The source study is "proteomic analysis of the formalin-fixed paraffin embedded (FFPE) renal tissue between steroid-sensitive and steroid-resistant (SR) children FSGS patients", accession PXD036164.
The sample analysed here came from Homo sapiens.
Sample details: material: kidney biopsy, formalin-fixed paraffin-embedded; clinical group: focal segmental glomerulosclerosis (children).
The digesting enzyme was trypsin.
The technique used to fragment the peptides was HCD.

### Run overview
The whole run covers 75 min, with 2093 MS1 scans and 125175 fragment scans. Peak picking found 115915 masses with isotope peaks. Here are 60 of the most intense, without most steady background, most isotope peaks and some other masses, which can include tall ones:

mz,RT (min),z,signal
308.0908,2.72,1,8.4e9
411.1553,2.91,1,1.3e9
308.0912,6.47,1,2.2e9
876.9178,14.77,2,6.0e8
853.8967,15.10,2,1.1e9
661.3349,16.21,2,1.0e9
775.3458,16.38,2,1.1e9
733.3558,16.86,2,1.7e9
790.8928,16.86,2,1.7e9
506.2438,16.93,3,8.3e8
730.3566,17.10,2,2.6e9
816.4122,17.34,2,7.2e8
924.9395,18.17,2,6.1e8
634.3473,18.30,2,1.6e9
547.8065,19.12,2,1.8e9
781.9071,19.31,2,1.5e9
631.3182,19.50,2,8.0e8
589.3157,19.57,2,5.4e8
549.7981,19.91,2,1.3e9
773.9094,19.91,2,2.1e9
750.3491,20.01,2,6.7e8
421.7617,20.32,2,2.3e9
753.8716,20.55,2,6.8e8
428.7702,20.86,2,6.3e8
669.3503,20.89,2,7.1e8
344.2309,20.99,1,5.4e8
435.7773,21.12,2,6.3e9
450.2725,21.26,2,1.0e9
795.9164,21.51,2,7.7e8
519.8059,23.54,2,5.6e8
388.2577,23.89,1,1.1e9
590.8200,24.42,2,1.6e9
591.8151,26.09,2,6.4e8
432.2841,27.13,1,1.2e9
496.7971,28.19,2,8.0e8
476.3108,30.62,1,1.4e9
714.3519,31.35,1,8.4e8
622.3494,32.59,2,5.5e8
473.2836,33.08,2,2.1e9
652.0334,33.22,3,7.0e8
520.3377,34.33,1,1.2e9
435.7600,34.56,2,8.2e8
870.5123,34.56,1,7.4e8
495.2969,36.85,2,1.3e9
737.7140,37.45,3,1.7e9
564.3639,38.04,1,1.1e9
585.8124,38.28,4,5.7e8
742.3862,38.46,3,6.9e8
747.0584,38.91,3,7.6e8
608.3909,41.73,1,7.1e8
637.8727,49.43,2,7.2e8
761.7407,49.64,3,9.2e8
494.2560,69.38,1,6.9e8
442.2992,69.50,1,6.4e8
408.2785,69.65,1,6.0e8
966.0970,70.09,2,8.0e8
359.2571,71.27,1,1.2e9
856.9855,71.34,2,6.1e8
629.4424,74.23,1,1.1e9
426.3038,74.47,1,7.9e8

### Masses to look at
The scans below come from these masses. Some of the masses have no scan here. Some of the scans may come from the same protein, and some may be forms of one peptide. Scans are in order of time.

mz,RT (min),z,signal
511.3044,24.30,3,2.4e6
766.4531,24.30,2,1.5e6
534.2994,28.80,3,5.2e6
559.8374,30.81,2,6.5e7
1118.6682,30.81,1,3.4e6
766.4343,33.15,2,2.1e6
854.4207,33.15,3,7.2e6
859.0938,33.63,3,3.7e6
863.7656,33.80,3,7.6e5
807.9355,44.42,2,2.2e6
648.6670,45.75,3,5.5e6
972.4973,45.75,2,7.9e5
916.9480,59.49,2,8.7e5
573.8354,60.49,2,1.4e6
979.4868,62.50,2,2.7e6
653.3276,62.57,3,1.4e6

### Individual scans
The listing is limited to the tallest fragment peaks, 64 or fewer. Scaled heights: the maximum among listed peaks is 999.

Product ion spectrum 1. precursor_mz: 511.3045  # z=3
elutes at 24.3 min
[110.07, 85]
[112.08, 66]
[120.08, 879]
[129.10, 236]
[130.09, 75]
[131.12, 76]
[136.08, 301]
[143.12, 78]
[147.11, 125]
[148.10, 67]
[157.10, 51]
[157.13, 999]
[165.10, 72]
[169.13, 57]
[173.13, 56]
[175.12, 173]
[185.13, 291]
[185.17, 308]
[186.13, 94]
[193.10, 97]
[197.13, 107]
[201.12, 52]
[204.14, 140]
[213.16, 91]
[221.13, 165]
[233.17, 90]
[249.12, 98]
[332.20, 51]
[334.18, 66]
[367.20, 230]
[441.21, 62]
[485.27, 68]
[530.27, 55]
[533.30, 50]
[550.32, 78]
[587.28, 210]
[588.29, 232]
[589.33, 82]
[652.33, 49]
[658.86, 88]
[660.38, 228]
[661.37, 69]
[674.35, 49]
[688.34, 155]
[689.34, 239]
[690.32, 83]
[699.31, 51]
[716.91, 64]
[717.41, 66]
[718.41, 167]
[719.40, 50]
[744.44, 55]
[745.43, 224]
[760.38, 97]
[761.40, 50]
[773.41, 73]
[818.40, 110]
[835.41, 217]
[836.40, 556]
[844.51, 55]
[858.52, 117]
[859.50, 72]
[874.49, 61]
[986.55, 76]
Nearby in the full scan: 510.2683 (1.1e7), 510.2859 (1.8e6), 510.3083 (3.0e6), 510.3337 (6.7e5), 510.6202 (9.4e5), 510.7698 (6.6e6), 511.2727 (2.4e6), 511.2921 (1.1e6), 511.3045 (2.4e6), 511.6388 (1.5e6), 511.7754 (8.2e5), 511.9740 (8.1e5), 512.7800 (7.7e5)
Putative peptide: VLGYIQLGQK(me2)EGAK - 0.85
Annotation: 147.11: y1, 745.43: y7, 858.52: y8, 986.55: y9, 550.32: y10++, 660.38: y12++, 716.91: y13++, 213.16: b2, 129.10: y1-H2O, 130.09: y1-NH3, 201.12: y2-NH3, 485.27: y9-NH3++, 185.17: a2, 136.08: imm Y

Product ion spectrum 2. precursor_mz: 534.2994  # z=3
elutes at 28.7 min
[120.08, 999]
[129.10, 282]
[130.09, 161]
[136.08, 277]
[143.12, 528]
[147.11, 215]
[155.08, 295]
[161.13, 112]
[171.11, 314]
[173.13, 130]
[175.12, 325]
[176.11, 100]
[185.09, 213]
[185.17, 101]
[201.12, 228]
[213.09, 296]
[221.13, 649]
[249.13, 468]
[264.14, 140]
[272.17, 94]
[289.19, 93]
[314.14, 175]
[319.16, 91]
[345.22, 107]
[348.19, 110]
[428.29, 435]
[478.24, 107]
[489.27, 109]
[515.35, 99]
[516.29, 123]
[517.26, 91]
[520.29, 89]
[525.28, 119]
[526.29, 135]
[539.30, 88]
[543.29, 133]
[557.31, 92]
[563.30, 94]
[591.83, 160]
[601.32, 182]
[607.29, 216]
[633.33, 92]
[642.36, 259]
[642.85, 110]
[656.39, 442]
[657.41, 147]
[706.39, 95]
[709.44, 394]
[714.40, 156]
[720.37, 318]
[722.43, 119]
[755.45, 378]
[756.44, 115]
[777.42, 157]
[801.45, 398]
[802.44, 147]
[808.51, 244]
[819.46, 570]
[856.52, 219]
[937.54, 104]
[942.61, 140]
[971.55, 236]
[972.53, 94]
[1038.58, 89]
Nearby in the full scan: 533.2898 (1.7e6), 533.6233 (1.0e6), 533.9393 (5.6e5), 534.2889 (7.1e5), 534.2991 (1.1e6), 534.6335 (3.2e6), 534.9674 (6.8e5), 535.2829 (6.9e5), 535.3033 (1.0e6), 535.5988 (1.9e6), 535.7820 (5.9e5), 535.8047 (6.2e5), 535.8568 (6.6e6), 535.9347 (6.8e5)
Putative peptide: no reliable match

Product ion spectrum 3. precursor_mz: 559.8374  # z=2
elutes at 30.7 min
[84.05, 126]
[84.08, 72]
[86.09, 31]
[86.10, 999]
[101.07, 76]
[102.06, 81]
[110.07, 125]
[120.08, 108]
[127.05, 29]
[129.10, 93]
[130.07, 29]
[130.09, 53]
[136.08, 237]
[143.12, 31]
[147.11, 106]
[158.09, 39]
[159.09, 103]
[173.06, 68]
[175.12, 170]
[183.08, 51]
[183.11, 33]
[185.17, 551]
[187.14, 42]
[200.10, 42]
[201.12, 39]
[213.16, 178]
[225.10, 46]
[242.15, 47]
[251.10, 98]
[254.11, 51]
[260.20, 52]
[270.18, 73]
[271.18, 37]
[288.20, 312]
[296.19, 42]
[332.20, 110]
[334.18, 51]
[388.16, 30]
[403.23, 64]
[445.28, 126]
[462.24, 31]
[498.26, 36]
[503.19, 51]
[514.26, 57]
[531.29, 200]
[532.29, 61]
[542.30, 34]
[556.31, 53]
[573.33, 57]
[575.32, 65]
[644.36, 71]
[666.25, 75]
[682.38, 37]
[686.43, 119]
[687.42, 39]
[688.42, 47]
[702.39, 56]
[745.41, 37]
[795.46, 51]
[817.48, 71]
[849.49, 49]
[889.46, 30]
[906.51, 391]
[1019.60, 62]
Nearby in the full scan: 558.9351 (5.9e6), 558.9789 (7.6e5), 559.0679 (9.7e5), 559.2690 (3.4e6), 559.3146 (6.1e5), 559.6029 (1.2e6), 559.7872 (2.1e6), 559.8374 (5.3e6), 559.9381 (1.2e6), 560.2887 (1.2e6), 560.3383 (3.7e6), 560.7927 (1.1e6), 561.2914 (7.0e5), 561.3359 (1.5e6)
Against scan 1, this peptide measures about 413.23 Da lighter. Recurring here: that scan's b2 and y1. Shifted by that mass: that scan's y7 to 332.20 (y3 here), y8 to 445.28 (y4 here), y9 to 573.33 (y5 here).
Putative peptide: VLGYIQLGQK - 0.99
Annotation: 147.11: y1, 332.20: y3, 445.28: y4, 573.33: y5, 686.43: y6, 849.49: y7, 906.51: y8, 1019.60: y9, 213.16: b2, 270.18: b3, 129.10: y1-H2O, 130.09: y1-NH3, 556.31: y5-NH3, 185.17: a2, 334.18: int LGY, 84.05: imm Q-NH3, 84.08: imm K-NH3, 86.10: imm L/I, 101.07: imm Q, 136.08: imm Y
Likely interfering peptide: DYSHYYTTIQDLR, 3+, precursor 558.93. Ions: 175.12: y1, 288.20: y2, 403.23: y3, 503.19: b4, 531.29: y4, 666.25: b5

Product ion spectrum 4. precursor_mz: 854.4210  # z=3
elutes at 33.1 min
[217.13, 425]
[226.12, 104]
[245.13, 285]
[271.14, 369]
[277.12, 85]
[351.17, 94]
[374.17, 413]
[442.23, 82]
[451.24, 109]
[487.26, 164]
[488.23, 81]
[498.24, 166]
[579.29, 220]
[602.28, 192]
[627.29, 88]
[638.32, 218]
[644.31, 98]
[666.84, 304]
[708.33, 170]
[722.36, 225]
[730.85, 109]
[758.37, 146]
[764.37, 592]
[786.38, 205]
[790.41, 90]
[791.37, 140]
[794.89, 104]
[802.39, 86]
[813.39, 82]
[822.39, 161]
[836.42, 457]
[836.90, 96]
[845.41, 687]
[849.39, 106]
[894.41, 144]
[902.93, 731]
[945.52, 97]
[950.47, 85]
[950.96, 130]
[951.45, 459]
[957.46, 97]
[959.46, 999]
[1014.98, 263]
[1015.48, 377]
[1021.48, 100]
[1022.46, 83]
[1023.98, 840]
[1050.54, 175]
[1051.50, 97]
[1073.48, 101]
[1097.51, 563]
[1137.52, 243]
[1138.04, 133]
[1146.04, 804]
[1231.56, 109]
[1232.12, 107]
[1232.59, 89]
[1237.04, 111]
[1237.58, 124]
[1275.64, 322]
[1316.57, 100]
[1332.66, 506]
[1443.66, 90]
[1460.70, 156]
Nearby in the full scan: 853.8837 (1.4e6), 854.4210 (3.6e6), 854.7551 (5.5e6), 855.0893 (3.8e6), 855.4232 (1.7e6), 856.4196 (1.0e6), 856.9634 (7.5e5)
Putative peptide: VGNPFELDTQQGPQVDKEQFER - 0.99
Annotation: 451.24: y3, 226.12: y3++, 579.29: y4, 708.33: y5, 836.42: y6, 951.45: y7, 1275.64: y10, 638.32: y10++, 1332.66: y11, 666.84: y11++, 1460.70: y12, 730.85: y12++, 794.89: y13++, 845.41: y14++, 902.93: y15++, 959.46: y16++, 1023.98: y17++, 1097.51: y18++, 1146.04: y19++, 764.37: y19+++, 1231.56: y21++, 271.14: b3, 644.31: b6, 1443.66: y12-NH3, 722.36: y12-NH3++, 786.38: y13-NH3++, 836.90: y14-NH3++, 894.41: y15-NH3++, 950.47: y16-H2O++, 950.96: y16-NH3++, 1014.98: y17-H2O++, 1015.48: y17-NH3++, 1137.52: y19-NH3++, 351.17: b4-NH3, 498.24: b5-NH3, 627.29: b6-NH3, 217.13: int PF-CO, 245.13: int PF, 374.17: int PFE, 602.28: int PFELD

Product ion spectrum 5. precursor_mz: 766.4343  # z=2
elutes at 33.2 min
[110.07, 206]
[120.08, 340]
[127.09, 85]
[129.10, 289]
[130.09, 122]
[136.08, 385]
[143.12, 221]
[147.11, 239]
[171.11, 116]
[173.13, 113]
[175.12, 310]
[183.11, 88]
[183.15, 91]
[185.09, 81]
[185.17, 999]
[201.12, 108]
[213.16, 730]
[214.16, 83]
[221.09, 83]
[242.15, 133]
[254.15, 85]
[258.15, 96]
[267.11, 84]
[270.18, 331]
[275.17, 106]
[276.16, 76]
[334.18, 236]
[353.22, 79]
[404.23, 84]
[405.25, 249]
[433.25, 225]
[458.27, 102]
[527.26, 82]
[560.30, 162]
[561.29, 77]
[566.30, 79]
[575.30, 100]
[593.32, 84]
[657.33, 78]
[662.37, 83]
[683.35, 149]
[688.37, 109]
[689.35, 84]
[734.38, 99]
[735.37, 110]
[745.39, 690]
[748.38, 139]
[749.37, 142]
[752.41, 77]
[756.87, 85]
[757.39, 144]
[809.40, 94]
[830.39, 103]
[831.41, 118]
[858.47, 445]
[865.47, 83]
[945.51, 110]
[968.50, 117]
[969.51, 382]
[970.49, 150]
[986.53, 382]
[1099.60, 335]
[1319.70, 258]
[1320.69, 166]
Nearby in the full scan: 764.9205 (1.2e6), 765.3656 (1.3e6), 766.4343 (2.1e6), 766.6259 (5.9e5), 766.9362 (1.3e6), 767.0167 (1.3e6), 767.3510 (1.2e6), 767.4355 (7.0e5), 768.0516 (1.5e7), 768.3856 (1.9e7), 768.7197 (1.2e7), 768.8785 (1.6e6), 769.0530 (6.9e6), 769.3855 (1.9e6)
Compared with scan 3, the neutral mass is about 413.19 Da heavier. The peaks in common include scan 3's b2, b3 and y1. Moved by the same mass: that scan's y3 to 745.39 (y7 here), y4 to 858.47 (y8 here), y5 to 986.53 (y9 here), y6 to 1099.60 (y10 here), y8 to 1319.70 (y12 here).
Putative peptide: VLGYIQLGQK(fo)EGAK - 0.90
Annotation: 147.11: y1, 275.17: y3, 560.30: y5, 688.37: y6, 745.39: y7, 858.47: y8, 986.53: y9, 1099.60: y10, 1319.70: y12, 213.16: b2, 270.18: b3, 433.25: b4, 129.10: y1-H2O, 130.09: y1-NH3, 201.12: y2-NH3, 258.15: y3-NH3, 968.50: y9-H2O, 969.51: y9-NH3, 185.17: a2, 405.25: a4, 143.12: int LG-CO, 171.11: int LG, 221.09: int GY, 242.15: int IQ, 334.18: int LGY, 136.08: imm Y, 214.16: b2 M+1

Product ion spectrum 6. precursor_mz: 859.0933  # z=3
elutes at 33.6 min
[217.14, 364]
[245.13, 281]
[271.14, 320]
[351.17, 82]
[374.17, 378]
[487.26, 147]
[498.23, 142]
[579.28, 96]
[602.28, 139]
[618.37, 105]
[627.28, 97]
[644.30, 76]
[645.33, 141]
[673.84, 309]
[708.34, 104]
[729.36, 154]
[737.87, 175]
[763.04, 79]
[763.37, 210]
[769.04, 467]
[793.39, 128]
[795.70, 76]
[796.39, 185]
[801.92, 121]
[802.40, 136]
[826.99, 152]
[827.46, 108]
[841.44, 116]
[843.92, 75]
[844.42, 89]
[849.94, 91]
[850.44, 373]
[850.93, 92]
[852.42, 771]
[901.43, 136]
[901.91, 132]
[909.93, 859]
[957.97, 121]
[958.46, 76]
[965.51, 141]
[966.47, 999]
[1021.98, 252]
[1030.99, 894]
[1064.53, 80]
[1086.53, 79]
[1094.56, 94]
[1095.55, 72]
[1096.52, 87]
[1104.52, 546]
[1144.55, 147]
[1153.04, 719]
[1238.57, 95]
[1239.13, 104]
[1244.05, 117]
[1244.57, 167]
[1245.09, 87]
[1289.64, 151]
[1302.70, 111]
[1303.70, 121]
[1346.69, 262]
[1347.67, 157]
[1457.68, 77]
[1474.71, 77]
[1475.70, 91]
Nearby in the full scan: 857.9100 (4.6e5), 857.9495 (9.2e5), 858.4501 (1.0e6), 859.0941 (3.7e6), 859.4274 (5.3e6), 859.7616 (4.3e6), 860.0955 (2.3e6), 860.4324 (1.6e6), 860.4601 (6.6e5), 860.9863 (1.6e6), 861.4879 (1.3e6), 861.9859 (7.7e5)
Relative to scan 4, this peptide measures about 14.02 Da heavier. Recurring here: that scan's b3, b6, y4 and y5. Moved by the same mass, divided by the ion's charge: scan 4's y6 to 850.44, y10 to 1289.64, y10++ to 645.33, y11 to 1346.69, y11++ to 673.84.
Putative peptide: VGNPFELDTQQGPQVDK(me)EQFER - 0.85
Annotation: 579.28: y4, 708.34: y5, 850.44: y6, 1064.53: y8, 1289.64: y10, 645.33: y10++, 1346.69: y11, 673.84: y11++, 1474.71: y12, 737.87: y12++, 852.42: y14++, 909.93: y15++, 966.47: y16++, 1030.99: y17++, 1104.52: y18++, 1153.04: y19++, 769.04: y19+++, 1238.57: y21++, 271.14: b3, 644.30: b6, 1457.68: y12-NH3, 729.36: y12-NH3++, 793.39: y13-NH3++, 843.92: y14-NH3++, 901.43: y15-NH3++, 957.97: y16-NH3++, 1021.98: y17-H2O++, 1095.55: y18-H2O++, 1144.55: y19-NH3++, 351.17: b4-NH3, 498.23: b5-NH3, 627.28: b6-NH3, 374.17: int PFE, 602.28: int PFELD

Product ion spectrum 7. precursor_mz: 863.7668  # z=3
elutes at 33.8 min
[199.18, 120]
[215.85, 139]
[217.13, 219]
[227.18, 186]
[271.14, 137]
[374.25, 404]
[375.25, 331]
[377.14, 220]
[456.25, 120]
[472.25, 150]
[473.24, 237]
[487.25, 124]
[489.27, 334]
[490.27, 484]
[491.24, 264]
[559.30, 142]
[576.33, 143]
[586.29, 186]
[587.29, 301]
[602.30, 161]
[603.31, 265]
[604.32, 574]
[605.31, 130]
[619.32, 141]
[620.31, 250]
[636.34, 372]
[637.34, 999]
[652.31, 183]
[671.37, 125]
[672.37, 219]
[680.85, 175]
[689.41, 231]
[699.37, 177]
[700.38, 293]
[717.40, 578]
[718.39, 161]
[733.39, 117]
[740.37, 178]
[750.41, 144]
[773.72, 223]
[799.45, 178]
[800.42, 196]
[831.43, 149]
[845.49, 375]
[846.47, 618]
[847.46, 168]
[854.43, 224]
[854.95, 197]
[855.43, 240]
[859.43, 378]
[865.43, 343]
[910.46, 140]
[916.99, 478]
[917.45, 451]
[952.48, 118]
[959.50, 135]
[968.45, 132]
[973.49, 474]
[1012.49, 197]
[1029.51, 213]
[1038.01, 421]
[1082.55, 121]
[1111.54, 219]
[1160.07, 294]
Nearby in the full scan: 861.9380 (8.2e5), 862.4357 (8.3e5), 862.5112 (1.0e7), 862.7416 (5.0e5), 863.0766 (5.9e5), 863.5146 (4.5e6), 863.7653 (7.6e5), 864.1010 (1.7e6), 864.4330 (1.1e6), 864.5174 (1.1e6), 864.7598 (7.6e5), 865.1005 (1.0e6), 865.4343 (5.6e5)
Putative peptide: VGNPFELDTQQGPQVDK(me2)EQFER - 0.35
Annotation: 680.85: y11++, 859.43: y14++, 973.49: y16++, 1038.01: y17++, 1111.54: y18++, 1160.07: y19++, 773.72: y19+++, 271.14: b3, 740.37: b7-NH3

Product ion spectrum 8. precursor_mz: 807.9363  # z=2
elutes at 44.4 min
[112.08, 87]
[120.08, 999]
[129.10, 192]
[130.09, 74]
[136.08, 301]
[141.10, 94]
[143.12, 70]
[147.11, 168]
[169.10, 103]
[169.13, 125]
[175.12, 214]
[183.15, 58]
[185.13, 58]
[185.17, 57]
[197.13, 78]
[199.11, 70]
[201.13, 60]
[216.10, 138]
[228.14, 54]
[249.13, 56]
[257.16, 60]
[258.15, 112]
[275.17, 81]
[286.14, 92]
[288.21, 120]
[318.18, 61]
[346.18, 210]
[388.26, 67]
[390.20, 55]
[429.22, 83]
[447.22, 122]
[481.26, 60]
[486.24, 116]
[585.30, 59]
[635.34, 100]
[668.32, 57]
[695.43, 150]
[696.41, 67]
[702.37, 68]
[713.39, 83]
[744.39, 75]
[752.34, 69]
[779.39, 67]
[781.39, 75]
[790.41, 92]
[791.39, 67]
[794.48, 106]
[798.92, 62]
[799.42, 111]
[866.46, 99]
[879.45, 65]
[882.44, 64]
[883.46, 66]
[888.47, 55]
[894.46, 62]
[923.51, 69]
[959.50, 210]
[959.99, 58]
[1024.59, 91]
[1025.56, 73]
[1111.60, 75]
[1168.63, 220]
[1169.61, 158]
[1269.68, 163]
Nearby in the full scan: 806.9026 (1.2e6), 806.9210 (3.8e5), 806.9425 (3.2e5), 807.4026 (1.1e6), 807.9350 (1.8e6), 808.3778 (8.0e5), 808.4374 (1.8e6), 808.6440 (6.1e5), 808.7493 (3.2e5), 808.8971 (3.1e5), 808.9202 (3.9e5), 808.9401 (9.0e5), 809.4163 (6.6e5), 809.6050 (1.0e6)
Putative peptide: (fo)-VAFTGSTEVGHLIQK - 0.85
Annotation: 147.11: y1, 275.17: y2, 388.26: y3, 695.43: y6, 794.48: y7, 923.51: y8, 1024.59: y9, 1111.60: y10, 1168.63: y11, 1269.68: y12, 635.34: y12++, 744.39: y14++, 199.11: b2, 346.18: b3, 447.22: b4, 129.10: y1-H2O, 130.09: y1-NH3, 429.22: b4-H2O, 486.24: b5-H2O, 318.18: a3, 798.92: prec-H2O++, 799.42: prec-NH3++, 249.13: int FT, 286.14: int EVG, 120.08: imm F

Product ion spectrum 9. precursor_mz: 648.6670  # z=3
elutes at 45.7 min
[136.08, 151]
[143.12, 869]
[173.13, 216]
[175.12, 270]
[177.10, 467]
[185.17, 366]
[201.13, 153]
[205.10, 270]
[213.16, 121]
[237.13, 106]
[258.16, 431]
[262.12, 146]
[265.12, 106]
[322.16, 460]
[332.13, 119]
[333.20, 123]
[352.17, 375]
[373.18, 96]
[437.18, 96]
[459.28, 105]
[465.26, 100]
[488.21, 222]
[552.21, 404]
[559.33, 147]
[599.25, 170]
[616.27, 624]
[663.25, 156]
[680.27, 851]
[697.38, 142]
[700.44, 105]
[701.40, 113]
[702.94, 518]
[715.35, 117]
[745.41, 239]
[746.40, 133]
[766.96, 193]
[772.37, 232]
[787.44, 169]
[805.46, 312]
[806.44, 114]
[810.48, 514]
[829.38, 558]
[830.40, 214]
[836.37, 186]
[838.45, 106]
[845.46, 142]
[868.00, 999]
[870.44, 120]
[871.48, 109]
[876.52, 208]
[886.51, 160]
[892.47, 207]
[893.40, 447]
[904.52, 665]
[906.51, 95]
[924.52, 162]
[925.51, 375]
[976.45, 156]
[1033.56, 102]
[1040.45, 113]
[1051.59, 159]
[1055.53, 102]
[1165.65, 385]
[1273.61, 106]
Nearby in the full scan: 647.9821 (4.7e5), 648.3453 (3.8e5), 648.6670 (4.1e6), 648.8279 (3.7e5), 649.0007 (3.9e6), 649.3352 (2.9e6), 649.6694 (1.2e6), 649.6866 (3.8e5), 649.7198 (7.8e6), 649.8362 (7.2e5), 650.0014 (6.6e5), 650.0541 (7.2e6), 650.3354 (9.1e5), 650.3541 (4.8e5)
Putative peptide: GFFIK(me)PTVFGGVQDDM(ox)R - 0.85
Annotation: 175.12: y1, 322.16: y2, 437.18: y3, 552.21: y4, 680.27: y5, 836.37: y7, 893.40: y8, 1040.45: y9, 870.44: y15++, 205.10: b2, 352.17: b3, 465.26: b4, 805.46: b7, 904.52: b8, 1051.59: b9, 1165.65: b11, 258.16: y2-CH4SO, 373.18: y3-CH4SO, 488.21: y4-CH4SO, 616.27: y5-CH4SO, 663.25: y5-NH3, 332.13: y5-NH3++, 829.38: y8-CH4SO, 976.45: y9-CH4SO, 838.45: y15-CH4SO++, 787.44: b7-H2O, 886.51: b8-H2O, 745.41: b14-H2O++, 177.10: a2, 262.12: int FGG

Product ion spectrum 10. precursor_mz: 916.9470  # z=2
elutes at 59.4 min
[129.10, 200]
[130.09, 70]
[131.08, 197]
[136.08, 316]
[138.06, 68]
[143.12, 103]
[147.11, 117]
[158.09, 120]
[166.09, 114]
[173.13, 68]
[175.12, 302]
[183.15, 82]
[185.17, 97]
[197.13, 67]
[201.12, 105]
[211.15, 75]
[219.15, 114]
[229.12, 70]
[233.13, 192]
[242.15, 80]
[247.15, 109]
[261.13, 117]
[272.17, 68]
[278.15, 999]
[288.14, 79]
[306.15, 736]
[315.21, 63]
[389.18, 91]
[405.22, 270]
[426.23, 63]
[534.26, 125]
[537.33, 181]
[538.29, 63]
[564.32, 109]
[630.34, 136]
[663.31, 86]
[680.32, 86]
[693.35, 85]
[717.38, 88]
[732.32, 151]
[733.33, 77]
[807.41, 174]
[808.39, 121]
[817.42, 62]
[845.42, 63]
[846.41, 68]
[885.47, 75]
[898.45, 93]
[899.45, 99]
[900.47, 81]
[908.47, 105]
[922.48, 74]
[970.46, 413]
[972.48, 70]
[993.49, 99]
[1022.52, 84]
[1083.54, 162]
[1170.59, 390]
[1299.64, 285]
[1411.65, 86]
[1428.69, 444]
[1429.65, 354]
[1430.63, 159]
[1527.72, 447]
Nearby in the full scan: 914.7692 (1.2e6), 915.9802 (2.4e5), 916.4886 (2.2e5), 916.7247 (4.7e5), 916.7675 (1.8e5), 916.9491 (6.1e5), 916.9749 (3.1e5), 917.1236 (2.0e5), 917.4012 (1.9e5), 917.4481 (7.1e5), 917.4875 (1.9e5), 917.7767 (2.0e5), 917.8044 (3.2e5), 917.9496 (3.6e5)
Putative peptide: (cam)-TFVEESIYNEFLER - 0.60
Annotation: 175.12: y1, 564.32: y4, 693.35: y5, 807.41: y6, 970.46: y7, 1083.54: y8, 1170.59: y9, 1299.64: y10, 1428.69: y11, 1527.72: y12, 306.15: b2, 405.22: b3, 534.26: b4, 663.31: b5, 158.09: y1-NH3, 1411.65: y11-NH3, 288.14: b2-H2O, 732.32: b6-H2O, 845.42: b7-H2O, 131.08: a1, 278.15: a2, 173.13: int SI-CO, 201.12: int SI, 219.15: int FV-CO, 247.15: int FV, 136.08: imm Y

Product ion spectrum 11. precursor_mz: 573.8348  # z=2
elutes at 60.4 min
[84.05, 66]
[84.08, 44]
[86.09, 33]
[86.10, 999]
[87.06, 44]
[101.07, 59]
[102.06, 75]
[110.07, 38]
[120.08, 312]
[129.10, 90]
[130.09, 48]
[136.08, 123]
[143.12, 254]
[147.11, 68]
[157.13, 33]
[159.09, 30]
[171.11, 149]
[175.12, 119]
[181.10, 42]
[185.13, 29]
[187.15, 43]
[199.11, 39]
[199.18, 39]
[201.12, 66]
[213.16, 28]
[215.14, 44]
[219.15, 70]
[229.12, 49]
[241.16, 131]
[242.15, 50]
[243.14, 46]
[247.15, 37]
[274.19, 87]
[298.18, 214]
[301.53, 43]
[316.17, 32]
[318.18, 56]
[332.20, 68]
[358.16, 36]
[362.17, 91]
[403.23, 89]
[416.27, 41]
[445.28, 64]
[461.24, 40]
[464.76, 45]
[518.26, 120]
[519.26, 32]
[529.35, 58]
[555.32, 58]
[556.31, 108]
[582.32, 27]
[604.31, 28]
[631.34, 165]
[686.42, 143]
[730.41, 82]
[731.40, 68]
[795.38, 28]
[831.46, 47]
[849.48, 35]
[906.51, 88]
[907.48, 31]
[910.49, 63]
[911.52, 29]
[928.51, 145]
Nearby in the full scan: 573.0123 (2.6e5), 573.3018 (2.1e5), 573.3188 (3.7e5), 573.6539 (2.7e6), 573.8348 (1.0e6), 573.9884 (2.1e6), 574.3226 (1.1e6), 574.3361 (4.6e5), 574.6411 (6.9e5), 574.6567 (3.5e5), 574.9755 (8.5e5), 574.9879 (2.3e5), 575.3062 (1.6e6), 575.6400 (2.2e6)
Against scan 3, this peptide measures about 27.99 Da heavier. The peaks in common include scan 3's y1, y3, y4, y6, y7 and y8. Moved by the same mass: scan 3's b2 to 241.16, b3 to 298.18.
Putative peptide: (fo)-VLGYIQLGQK - 0.85
Annotation: 147.11: y1, 332.20: y3, 445.28: y4, 686.42: y6, 849.48: y7, 906.51: y8, 241.16: b2, 298.18: b3, 461.24: b4, 129.10: y1-H2O, 130.09: y1-NH3, 556.31: b5-H2O, 213.16: a2, 84.05: imm Q-NH3, 84.08: imm K-NH3, 86.10: imm L/I, 101.07: imm Q, 136.08: imm Y

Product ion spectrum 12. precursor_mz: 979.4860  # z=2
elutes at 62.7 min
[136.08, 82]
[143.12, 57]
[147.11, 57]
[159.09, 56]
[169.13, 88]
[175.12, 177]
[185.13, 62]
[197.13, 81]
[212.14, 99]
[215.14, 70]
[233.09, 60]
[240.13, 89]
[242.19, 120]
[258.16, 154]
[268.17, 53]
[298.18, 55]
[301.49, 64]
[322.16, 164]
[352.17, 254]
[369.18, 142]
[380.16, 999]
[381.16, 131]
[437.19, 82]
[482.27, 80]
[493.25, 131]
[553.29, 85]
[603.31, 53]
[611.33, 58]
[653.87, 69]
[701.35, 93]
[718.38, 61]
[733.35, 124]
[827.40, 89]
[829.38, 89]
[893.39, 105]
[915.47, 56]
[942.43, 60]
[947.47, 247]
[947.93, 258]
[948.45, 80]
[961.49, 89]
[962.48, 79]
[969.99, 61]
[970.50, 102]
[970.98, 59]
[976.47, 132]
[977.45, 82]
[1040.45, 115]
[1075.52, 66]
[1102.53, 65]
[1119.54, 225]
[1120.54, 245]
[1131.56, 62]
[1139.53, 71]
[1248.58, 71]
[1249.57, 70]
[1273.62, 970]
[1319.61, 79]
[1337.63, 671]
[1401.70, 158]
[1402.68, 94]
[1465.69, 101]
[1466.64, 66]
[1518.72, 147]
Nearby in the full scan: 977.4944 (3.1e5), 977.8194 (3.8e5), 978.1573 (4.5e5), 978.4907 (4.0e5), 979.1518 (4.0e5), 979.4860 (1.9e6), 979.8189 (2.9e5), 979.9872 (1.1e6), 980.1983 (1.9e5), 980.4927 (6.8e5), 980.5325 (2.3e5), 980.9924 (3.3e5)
Relative to scan 9, the neutral mass is about 13.98 Da heavier. The peaks in common include that scan's y1, y2, y3, y8 and y9.
Putative peptide: (fo)-GFFIKPTVFGGVQDDM(ox)R - 0.85
Annotation: 175.12: y1, 322.16: y2, 437.19: y3, 893.39: y8, 1040.45: y9, 1139.53: y10, 1337.63: y12, 1465.69: y13, 733.35: y13++, 233.09: b2, 380.16: b3, 493.25: b4, 718.38: b6, 258.16: y2-CH4SO, 829.38: y8-CH4SO, 1075.52: y10-CH4SO, 1273.62: y12-CH4SO, 1319.61: y12-H2O, 701.35: b6-NH3, 553.29: b10-NH3++, 352.17: a3, 970.98: prec-NH3++, 298.18: int PTV

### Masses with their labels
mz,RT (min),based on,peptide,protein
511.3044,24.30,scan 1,VLGYIQLGQK(me2)EGAK,ALDH1B1
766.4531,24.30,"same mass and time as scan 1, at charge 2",VLGYIQLGQK(me2)EGAK,ALDH1B1
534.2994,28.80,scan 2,unknown,-
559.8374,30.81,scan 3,VLGYIQLGQK,ALDH1B1
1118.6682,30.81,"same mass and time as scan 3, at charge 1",VLGYIQLGQK,ALDH1B1
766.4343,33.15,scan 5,VLGYIQLGQK(fo)EGAK,ALDH1B1
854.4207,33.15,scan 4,VGNPFELDTQQGPQVDKEQFER,ALDH1B1
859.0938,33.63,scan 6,VGNPFELDTQQGPQVDK(me)EQFER,ALDH1B1
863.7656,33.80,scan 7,VGNPFELDTQQGPQVDK(me2)EQFER (only a guess),"ALDH1B1, if the peptide is right"
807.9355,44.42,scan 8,(fo)-VAFTGSTEVGHLIQK,ALDH1B1
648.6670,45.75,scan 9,GFFIK(me)PTVFGGVQDDM(ox)R,ALDH1B1
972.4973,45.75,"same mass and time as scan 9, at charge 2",GFFIK(me)PTVFGGVQDDM(ox)R,ALDH1B1
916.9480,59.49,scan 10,(cam)-TFVEESIYNEFLER (uncertain),"ALDH1B1, if the peptide is right"
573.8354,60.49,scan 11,(fo)-VLGYIQLGQK,ALDH1B1
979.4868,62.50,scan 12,(fo)-GFFIKPTVFGGVQDDM(ox)R,ALDH1B1
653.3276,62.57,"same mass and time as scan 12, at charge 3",(fo)-GFFIKPTVFGGVQDDM(ox)R,ALDH1B1

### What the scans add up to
- Scans 1, 3, 4, 5, 6, 8, 9, 11 and 12: 5 peptides of Aldehyde dehydrogenase X, mitochondrial (ALDH1B1, P30837). These scans cover residues 258-272, 348-383 and 395-411 of its 517 residues. Scans 7 and 10 may belong here too.